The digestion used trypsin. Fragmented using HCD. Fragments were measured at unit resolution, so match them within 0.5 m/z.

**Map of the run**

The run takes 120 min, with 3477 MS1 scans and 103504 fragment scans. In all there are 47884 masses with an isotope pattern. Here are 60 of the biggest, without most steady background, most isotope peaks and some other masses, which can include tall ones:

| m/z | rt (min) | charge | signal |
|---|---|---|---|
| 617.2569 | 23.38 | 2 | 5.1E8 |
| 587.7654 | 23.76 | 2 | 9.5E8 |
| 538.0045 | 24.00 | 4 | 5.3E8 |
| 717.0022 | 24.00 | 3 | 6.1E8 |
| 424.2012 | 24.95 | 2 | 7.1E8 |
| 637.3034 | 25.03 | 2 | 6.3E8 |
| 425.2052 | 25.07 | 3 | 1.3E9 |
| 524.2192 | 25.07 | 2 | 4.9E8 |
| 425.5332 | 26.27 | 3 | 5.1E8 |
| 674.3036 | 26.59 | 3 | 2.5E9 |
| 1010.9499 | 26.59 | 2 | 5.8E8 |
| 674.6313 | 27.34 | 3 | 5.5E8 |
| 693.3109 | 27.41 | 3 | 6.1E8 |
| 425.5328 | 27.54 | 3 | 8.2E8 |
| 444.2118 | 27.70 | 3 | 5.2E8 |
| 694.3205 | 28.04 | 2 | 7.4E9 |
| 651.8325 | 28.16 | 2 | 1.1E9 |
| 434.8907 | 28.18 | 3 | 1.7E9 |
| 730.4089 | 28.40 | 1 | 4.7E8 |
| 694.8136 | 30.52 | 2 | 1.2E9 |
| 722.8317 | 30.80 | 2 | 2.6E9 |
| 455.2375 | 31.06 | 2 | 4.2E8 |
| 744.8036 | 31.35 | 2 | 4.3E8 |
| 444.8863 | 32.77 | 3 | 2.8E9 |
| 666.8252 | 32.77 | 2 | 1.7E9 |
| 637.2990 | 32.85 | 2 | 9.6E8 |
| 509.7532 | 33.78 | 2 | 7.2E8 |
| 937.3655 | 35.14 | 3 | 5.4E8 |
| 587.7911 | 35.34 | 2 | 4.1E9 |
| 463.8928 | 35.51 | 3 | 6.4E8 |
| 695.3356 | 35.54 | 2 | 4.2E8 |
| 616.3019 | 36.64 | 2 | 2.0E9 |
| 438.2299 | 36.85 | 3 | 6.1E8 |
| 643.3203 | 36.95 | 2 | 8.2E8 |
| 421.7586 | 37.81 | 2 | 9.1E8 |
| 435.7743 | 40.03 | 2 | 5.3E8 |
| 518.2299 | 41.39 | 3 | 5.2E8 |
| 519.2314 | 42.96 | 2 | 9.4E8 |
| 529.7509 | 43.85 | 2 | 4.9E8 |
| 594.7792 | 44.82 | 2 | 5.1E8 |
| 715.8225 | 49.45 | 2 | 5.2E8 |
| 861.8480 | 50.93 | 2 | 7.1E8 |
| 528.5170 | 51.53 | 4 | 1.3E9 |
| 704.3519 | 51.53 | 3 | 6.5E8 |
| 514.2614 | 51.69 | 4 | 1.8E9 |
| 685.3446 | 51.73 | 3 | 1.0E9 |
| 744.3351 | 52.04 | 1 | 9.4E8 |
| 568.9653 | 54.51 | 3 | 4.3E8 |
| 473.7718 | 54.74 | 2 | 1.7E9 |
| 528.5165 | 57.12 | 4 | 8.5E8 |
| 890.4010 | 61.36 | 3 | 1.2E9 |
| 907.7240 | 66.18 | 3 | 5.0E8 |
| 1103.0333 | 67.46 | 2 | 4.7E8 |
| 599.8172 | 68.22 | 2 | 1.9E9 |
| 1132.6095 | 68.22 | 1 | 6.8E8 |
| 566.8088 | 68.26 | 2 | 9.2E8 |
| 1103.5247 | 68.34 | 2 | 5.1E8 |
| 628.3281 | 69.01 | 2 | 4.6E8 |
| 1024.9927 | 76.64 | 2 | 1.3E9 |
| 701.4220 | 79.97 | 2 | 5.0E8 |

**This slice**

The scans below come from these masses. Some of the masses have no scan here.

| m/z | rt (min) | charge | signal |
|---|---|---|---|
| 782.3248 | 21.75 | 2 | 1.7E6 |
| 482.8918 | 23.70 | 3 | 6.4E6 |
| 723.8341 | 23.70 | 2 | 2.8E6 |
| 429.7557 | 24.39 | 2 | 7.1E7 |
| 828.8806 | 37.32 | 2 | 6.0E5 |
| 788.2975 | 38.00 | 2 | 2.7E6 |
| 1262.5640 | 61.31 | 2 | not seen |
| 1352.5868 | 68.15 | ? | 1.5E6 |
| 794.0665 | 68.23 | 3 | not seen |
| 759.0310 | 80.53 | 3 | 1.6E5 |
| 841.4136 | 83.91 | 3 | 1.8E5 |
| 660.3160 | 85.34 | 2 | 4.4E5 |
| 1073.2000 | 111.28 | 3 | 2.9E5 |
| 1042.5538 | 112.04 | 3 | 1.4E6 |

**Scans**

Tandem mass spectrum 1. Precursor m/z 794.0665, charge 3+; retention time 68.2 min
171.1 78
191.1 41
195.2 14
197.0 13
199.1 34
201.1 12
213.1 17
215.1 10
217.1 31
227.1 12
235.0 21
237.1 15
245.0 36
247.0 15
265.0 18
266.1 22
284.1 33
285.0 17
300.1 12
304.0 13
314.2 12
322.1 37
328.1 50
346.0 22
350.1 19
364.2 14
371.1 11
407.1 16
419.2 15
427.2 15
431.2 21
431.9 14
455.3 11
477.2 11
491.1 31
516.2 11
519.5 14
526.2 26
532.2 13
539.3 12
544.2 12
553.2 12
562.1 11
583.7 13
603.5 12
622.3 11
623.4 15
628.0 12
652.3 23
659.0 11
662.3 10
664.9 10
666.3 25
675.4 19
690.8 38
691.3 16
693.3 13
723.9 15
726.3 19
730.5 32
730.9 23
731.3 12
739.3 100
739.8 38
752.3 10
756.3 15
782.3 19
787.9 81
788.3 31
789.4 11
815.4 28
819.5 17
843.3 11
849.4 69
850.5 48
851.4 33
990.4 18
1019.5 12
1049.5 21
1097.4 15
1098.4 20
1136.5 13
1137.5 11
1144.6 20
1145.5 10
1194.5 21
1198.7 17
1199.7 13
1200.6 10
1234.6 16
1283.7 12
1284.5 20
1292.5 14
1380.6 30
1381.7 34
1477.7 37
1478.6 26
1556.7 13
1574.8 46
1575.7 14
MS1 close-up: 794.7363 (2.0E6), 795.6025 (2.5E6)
Interpreted peaks:
171.1 a_2
199.1 b_2
266.1 y_2-H2O
284.1 y_2
314.2 b_3
431.2 y_3
526.2 b_5-H2O or y_4-H2O
544.2 b_5
666.3 b_12^2
690.8 y_11^2
691.3 y_5
723.9 b_13^2
739.3 y_12^2
787.9 y_13^2
819.5 y_6
1049.5 y_8
1136.5 y_9
1137.5 y_9 isotope
1283.7 y_10
1380.6 y_11
1477.7 y_12
1478.6 y_12 isotope
1556.7 y_13-H2O
1574.8 y_13
1575.7 y_13 isotope
Proposed peptide: VVDETYVPPPFSDDKFIFHK
Est. probability: 0.99

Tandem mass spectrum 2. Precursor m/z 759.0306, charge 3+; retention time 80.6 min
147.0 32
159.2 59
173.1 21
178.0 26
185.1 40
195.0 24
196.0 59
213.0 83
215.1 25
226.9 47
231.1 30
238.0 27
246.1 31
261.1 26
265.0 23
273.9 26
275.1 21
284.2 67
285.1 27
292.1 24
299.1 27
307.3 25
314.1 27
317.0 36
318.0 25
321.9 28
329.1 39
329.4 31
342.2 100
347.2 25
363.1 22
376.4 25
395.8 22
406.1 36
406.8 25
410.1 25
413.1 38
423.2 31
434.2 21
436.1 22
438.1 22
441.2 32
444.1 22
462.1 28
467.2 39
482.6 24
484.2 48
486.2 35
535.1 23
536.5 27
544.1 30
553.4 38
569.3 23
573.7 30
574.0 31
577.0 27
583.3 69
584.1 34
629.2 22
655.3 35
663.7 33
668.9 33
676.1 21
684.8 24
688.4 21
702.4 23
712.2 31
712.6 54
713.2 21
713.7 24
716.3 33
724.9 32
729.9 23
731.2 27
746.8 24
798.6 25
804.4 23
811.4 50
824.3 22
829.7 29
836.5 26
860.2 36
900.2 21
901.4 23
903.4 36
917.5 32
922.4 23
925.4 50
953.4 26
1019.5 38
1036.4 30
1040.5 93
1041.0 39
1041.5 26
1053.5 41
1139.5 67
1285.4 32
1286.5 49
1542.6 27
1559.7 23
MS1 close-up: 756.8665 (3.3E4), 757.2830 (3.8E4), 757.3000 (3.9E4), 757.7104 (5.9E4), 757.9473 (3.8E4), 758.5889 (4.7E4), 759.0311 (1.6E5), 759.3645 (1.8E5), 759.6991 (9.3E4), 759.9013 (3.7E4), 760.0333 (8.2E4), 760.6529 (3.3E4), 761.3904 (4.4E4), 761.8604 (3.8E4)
Interpreted peaks:
159.2 immonium W
185.1 a_2
195.0 b_2-H2O
213.0 b_2
246.1 y_2
292.1 y_5^2
314.1 a_3
342.2 b_3
347.2 y_3
406.1 y_7^2
441.2 b_4
484.2 y_4
583.3 y_5
584.1 y_5 isotope
676.1 b_11^2
712.2 y_6
716.3 b_6
811.4 y_7
925.4 y_8
1040.5 y_9
1139.5 y_10
1286.5 y_11
1559.7 y_13
Proposed peptide: DPEVQFSWFVDNVEVHTAR
Est. probability: 0.99

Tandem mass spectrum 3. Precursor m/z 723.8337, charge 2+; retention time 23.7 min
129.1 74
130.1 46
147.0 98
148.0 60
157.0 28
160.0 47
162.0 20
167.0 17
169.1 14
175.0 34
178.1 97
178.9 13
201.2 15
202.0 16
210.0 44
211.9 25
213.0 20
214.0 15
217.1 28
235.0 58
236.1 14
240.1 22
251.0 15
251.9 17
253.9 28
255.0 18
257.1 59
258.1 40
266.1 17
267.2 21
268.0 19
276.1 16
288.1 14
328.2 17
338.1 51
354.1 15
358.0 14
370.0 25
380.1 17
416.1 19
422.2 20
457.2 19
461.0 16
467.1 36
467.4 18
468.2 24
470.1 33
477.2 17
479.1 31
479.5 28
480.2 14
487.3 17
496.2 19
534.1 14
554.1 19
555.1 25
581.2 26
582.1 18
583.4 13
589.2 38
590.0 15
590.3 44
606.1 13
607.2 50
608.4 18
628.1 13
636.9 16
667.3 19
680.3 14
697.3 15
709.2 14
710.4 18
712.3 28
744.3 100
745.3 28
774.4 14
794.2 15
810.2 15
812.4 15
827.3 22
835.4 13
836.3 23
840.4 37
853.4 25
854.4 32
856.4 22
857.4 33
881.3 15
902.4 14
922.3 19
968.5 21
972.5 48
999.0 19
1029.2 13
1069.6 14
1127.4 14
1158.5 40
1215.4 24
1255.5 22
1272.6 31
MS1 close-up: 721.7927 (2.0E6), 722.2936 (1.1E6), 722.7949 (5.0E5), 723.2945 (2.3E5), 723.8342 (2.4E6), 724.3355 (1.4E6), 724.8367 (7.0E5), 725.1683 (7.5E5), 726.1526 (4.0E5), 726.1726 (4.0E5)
Interpreted peaks:
129.1 y_1-H2O
147.0 y_1 or a_2
157.0 b_2-H2O
175.0 b_2
257.1 y_2-H2O
328.2 b_5-H2O
422.2 y_3
457.2 b_6-H2O
479.1 y_4
589.2 y_5-H2O
607.2 y_5
608.4 y_5 isotope
636.9 y_12^2
680.3 y_13^2
744.3 y_6
745.3 y_6 isotope
840.4 b_9
857.4 y_7
968.5 b_10
972.5 y_8
1158.5 y_10
1215.4 y_11
1255.5 y_12-NH3
1272.6 y_12
Proposed peptide: SSGGGEDIHQGFQK
Est. probability: 0.99

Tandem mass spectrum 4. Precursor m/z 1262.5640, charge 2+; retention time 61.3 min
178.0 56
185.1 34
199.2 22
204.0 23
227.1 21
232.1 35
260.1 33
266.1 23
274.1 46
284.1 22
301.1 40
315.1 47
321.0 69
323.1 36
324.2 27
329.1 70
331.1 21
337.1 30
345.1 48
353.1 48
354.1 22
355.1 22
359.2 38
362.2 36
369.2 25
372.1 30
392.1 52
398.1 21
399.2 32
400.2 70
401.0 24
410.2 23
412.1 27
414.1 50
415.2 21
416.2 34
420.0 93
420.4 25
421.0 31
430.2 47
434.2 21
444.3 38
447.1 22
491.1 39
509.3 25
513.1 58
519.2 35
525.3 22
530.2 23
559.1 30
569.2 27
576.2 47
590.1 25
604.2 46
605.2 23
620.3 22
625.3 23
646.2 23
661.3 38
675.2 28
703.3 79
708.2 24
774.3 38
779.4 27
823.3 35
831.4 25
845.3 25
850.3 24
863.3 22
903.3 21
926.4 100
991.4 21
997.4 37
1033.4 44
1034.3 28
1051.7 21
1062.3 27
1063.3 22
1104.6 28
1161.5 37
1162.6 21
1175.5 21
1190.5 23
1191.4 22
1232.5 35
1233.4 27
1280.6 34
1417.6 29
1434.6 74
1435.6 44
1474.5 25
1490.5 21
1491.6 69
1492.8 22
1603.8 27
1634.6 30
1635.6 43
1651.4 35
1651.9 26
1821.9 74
Interpreted peaks:
185.1 b_2
345.1 b_3
576.2 a_5
590.1 y_5
604.2 b_5
605.2 b_5 isotope
661.3 y_6
675.2 a_6
703.3 b_6
926.4 y_8
997.4 y_9
1033.4 b_9
1034.3 b_9 isotope
1280.6 y_11
1417.6 y_13-NH3
1434.6 y_13
1435.6 y_13 isotope
1491.6 y_14
1492.8 y_14 isotope
1821.9 y_17
Proposed peptide: LAC(+57.02)C(+57.02)VVGLC(+57.02)GPGPWAHQAQENAE
Est. probability: 0.99

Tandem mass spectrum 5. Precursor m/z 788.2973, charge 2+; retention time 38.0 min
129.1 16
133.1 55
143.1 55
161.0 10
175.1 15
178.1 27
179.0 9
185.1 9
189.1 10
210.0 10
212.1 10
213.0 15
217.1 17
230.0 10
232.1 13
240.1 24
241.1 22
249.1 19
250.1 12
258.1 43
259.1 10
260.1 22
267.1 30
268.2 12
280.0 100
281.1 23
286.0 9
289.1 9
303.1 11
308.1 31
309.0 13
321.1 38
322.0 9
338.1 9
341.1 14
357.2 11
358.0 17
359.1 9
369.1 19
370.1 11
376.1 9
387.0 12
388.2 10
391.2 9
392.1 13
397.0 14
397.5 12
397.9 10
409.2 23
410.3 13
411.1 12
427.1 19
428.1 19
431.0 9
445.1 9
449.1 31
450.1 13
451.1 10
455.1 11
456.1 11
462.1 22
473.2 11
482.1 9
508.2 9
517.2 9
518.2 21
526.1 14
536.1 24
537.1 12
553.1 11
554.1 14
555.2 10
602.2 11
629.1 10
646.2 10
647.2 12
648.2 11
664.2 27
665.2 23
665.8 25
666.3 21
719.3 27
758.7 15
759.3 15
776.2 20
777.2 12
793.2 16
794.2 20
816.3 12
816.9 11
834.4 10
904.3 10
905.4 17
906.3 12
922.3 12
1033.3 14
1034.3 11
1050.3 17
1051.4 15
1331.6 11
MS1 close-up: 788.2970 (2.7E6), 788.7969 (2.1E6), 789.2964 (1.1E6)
Interpreted peaks:
133.1 a_1
249.1 y_2-H2O
267.1 y_2
303.1 b_2-H2O
321.1 b_2
409.2 y_3-H2O
427.1 y_3
431.0 b_3-H2O
449.1 b_3
508.2 a_4 or y_4-H2O
518.2 b_4-H2O
526.1 y_4
536.1 b_4
646.2 b_5-H2O
647.2 b_5-NH3
664.2 b_5
776.2 b_6-NH3
777.2 b_6-NH3 isotope
793.2 b_6
1033.3 b_8-NH3
1034.3 b_8-NH3 isotope
1050.3 b_8
1051.4 b_8 isotope
Proposed peptide: C(+57.02)C(+57.02)QSQEQEVC(+57.02)FT
Est. probability: 0.99

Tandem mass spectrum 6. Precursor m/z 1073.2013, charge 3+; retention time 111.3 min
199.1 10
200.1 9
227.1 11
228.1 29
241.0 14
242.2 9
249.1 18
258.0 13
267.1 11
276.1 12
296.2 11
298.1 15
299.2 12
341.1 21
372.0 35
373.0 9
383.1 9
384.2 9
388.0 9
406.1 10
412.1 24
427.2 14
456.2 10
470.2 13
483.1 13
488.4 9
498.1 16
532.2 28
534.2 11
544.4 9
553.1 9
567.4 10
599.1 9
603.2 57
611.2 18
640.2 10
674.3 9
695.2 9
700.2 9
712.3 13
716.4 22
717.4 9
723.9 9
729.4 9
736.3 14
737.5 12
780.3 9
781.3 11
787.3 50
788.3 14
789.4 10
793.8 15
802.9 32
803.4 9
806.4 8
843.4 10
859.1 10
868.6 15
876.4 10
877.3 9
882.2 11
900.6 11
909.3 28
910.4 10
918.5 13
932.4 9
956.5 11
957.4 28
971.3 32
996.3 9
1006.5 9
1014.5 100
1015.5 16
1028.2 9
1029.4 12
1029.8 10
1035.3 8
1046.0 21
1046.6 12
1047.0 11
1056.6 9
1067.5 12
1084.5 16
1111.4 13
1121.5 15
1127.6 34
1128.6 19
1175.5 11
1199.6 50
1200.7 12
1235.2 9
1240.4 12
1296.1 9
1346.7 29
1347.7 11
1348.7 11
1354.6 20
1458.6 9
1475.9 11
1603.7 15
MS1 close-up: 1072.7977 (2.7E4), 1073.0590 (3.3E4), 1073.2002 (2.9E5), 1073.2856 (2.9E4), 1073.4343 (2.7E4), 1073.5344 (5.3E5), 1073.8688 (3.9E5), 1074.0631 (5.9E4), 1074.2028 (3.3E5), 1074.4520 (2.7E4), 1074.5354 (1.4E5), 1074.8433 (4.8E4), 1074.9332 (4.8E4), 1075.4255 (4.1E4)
Interpreted peaks:
372.0 y_3
373.0 y_3 isotope
470.2 b_4
532.2 y_4
603.2 y_5
716.4 y_6
717.4 y_6 isotope
787.3 y_7
788.3 y_7 isotope
843.4 b_8
932.4 b_16^2
957.4 y_9
971.3 b_9
1014.5 y_10
1015.5 y_10 isotope
1046.0 b_18^2
1056.6 a_10
1084.5 b_10
1127.6 y_11
1128.6 y_11 isotope
1199.6 b_11
1200.7 b_11 isotope
1346.7 b_12
1347.7 b_12 isotope
1354.6 y_13
1603.7 b_14
Proposed peptide: KLDLNSDGQLDFQEFLNLIGGLAIAC(+57.02)HES
Est. probability: 0.99

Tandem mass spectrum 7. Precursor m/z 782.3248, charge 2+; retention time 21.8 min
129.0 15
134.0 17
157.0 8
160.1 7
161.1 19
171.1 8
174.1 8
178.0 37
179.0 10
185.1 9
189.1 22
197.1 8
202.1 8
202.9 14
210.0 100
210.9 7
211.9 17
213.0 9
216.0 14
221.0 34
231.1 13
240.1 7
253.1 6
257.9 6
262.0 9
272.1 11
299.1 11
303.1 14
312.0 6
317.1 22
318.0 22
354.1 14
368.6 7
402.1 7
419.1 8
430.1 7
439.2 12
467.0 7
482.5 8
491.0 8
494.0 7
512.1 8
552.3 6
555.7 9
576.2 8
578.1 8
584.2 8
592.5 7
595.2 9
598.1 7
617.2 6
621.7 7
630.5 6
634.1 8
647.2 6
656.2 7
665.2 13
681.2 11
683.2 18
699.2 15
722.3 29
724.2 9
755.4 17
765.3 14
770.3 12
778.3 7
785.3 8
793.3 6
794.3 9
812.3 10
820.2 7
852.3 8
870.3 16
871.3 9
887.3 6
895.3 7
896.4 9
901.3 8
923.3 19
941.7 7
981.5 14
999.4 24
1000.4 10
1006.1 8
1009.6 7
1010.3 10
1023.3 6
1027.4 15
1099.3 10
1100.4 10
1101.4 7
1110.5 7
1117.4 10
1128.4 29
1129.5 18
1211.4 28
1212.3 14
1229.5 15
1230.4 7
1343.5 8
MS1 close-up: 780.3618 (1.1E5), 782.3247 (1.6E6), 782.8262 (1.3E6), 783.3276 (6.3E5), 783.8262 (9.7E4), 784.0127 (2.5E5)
Interpreted peaks:
134.0 y_1
161.1 a_2
171.1 b_2-H2O
189.1 b_2
221.0 y_2
299.1 b_3-H2O
317.1 b_3
402.1 a_4
419.1 y_4-NH3
430.1 b_4
755.4 a_7
765.3 b_7-H2O
852.3 b_8-H2O
870.3 b_8
871.3 b_8 isotope
901.3 y_8-NH3
999.4 b_9
1000.4 b_9 isotope
1110.5 b_10-H2O
1128.4 b_10
1129.5 b_10 isotope
1211.4 b_11-H2O
1212.3 b_11-H2O isotope
1229.5 b_11
1343.5 b_12
Proposed peptide: TSQLTDHSEETNSD
Est. probability: 0.99

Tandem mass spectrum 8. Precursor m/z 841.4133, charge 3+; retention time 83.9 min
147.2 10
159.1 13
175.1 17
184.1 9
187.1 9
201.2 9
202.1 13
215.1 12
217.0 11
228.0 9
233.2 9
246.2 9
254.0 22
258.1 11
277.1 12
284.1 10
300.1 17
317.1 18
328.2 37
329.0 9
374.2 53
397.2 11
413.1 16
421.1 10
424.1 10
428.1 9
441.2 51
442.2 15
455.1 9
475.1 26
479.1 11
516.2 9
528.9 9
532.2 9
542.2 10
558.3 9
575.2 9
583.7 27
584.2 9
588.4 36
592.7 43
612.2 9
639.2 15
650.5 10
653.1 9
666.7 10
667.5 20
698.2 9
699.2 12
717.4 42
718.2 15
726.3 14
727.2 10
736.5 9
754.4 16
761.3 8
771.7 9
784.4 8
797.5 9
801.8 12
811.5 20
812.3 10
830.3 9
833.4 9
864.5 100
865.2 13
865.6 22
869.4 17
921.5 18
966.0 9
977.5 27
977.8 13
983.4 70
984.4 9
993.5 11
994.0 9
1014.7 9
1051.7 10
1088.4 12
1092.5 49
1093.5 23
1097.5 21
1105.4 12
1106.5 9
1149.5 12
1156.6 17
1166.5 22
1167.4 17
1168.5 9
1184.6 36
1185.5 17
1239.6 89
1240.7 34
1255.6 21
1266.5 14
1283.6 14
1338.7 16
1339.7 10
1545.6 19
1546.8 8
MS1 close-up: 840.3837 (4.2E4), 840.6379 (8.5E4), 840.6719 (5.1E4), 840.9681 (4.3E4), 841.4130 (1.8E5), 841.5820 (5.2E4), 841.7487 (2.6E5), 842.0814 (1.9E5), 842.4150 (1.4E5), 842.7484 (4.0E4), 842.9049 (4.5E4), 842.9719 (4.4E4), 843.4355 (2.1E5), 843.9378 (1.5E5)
Interpreted peaks:
159.1 y_3^2
175.1 y_1
246.2 y_2
300.1 a_2 or y_3-NH3
317.1 y_3
328.2 b_2
374.2 y_4
441.2 b_3
442.2 b_3 isotope
475.1 y_5
588.4 y_6
592.7 b_11^2
667.5 b_5
717.4 y_7
718.2 y_7 isotope
754.4 b_6
811.5 b_7
812.3 b_7 isotope
864.5 y_8
977.5 y_9
983.4 b_9
984.4 b_9 isotope
993.5 y_19^2
1092.5 y_10
1093.5 y_10 isotope
1097.5 b_10
1184.6 b_11
1185.5 b_11 isotope
1239.6 y_11
1240.7 y_11 isotope
1283.6 b_12
1338.7 y_12
1339.7 y_12 isotope
1545.6 b_14
1546.8 b_14 isotope
Proposed peptide: (+57.02)-NRIPESGGDNSVFDIFELTGAAR
Est. probability: 0.35
Next best: (+57.02)-NRLPESGGDNSVFDIFELTGAAR (0.35); anything else (0.30)
Leucine and isoleucine cannot be told apart here.

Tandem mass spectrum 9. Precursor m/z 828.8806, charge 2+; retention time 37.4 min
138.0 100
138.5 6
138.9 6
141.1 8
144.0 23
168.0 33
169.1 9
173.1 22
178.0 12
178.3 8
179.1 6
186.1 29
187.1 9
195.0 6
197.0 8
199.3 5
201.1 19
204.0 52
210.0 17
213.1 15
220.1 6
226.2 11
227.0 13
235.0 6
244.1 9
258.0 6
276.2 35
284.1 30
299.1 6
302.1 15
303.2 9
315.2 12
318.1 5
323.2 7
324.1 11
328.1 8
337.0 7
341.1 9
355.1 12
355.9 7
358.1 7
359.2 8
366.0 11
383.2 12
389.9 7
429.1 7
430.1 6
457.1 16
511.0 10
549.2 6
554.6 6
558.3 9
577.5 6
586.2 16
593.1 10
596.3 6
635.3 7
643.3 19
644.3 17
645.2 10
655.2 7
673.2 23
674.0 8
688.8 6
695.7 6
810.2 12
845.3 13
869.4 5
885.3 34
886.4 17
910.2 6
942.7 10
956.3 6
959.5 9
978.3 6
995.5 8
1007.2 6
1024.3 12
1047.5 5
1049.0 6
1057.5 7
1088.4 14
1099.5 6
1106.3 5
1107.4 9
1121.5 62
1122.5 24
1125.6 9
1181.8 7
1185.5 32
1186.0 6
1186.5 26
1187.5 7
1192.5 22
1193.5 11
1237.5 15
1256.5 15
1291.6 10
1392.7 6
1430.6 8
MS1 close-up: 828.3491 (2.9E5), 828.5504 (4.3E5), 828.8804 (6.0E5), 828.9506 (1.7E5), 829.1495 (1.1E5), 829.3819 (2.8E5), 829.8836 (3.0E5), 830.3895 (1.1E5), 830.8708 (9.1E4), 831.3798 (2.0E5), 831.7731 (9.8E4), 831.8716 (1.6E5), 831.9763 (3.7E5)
Interpreted peaks:
173.1 a_2
201.1 b_2
276.2 y_2
284.1 b_3-H2O
302.1 b_3
383.2 b_4-H2O
593.1 y_10^2
845.3 y_7
959.5 y_8
1088.4 y_9
1185.5 y_10
1256.5 y_11
Proposed peptide: SITVAPENYM(+15.99)GSDTR
Est. probability: 0.99

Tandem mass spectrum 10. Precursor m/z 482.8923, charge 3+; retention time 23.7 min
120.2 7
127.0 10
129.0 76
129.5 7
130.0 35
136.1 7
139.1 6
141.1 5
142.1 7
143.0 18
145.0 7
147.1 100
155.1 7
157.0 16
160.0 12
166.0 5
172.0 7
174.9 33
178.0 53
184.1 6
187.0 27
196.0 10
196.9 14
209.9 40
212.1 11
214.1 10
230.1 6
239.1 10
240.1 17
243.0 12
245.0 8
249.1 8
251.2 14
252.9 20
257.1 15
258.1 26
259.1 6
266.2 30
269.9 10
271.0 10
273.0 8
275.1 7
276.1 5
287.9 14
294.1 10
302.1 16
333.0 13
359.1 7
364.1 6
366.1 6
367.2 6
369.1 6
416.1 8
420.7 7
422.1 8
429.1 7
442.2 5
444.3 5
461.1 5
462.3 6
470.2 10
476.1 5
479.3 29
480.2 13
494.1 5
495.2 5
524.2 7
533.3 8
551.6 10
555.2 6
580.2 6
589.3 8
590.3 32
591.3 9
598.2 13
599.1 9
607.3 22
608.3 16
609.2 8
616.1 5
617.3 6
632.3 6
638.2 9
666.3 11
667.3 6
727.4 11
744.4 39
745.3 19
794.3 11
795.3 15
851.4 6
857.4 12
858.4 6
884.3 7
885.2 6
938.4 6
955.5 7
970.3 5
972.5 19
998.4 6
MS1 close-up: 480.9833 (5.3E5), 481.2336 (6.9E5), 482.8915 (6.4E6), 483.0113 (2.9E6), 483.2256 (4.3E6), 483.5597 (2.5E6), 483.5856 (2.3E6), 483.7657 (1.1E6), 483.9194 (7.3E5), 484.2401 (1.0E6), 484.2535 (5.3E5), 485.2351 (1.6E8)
Same neutral mass as scan 3, at another charge and at about the same time. Shared peaks include scan 3's b_2, y_4, y_5, y_6, y_7 and y_8.
Interpreted peaks:
129.0 y_1-H2O
147.1 y_1
157.0 b_2-H2O
174.9 b_2
214.1 b_3-H2O
240.1 y_4^2
257.1 y_2-H2O
258.1 y_2-NH3
275.1 y_2
479.3 y_4
480.2 y_4 isotope
551.6 y_9^2
589.3 y_5-H2O
590.3 b_7
591.3 b_7 isotope
607.3 y_5
744.4 y_6
745.3 y_6 isotope
857.4 y_7
858.4 y_7 isotope
972.5 y_8
Proposed peptide: SSGGGEDIHQGFQK
Est. probability: 0.99

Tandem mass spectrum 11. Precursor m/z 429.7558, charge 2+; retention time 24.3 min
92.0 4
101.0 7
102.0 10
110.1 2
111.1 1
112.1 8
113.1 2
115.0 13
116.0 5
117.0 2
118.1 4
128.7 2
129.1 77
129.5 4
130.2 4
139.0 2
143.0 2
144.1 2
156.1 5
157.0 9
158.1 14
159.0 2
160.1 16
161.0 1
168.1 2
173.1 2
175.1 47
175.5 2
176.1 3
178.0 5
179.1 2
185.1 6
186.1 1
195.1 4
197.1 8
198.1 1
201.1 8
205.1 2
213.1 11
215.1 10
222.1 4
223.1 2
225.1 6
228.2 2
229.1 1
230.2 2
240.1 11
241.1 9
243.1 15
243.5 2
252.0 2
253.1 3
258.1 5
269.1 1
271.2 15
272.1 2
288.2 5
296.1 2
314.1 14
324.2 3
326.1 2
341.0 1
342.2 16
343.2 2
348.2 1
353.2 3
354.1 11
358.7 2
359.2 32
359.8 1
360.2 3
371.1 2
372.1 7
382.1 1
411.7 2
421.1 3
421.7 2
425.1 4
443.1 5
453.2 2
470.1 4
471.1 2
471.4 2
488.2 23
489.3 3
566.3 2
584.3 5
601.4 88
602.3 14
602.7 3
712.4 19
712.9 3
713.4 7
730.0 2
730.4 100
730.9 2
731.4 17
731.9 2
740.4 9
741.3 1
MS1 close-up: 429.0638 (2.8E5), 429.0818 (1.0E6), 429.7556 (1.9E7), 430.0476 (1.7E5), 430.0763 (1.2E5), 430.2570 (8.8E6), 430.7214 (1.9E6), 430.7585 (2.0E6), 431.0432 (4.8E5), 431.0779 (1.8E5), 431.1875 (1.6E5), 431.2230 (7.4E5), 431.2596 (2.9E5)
Interpreted peaks:
101.0 a_1
157.0 y_1-H2O
158.1 y_1-NH3
175.1 y_1
240.1 b_2-H2O
258.1 b_2
271.2 y_2-NH3
288.2 y_2
342.2 y_3-NH3
353.2 b_3-H2O
354.1 b_3-NH3
359.2 y_3
371.1 b_3
488.2 y_4
489.3 y_4 isotope
584.3 y_5-NH3
601.4 y_5
602.3 y_5 isotope
712.4 y_6-H2O
730.4 y_6
Proposed peptide: KELEALR
Est. probability: 0.99

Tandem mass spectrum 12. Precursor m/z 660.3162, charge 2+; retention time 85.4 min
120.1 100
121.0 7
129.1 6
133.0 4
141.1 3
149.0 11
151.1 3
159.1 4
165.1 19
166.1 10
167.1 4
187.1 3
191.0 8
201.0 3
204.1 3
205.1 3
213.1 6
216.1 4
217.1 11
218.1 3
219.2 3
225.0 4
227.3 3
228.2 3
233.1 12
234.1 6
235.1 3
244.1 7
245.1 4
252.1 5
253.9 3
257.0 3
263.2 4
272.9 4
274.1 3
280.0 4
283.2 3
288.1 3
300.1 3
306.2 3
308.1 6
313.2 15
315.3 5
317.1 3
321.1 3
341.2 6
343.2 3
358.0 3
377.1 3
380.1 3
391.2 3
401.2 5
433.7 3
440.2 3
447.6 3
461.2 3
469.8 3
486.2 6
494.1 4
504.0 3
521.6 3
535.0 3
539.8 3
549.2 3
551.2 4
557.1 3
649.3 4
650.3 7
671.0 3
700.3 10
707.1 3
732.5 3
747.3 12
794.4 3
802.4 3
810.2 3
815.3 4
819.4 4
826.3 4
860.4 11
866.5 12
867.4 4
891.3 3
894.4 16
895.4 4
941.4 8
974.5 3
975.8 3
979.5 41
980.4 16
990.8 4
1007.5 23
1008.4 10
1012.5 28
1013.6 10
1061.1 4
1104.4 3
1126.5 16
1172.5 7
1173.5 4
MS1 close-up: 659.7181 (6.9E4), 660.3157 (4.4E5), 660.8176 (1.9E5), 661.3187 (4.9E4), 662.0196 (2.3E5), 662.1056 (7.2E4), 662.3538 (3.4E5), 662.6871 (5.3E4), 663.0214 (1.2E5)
Interpreted peaks:
149.0 y_1-NH3
166.1 y_1
280.0 a_2
308.1 b_2
313.2 y_2
494.1 b_4
650.3 b_5
747.3 b_6
866.5 a_7
894.4 b_7
895.4 b_7 isotope
941.4 y_7
979.5 a_8
1007.5 b_8
1008.4 b_8 isotope
1012.5 y_8
1013.6 y_8 isotope
1126.5 a_9
1172.5 y_9
1173.5 y_9 isotope
Proposed peptide: FC(+57.02)ADRPFLFF
Est. probability: 0.99

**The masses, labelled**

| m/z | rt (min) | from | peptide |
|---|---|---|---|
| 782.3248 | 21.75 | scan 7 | TSQLTDHSEETNSD |
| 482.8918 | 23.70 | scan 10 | SSGGGEDIHQGFQK |
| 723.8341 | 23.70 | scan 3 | SSGGGEDIHQGFQK |
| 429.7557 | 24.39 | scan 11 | KELEALR |
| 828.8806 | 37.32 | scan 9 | SITVAPENYM(+15.99)GSDTR |
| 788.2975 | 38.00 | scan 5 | C(+57.02)C(+57.02)QSQEQEVC(+57.02)FT |
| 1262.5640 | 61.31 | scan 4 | LAC(+57.02)C(+57.02)VVGLC(+57.02)GPGPWAHQAQENAE |
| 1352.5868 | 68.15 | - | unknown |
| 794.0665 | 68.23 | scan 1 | VVDETYVPPPFSDDKFIFHK |
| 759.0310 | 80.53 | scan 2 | DPEVQFSWFVDNVEVHTAR |
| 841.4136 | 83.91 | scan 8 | (+57.02)-NRIPESGGDNSVFDIFELTGAAR (only a guess) |
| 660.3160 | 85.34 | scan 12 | FC(+57.02)ADRPFLFF |
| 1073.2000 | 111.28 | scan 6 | KLDLNSDGQLDFQEFLNLIGGLAIAC(+57.02)HES |
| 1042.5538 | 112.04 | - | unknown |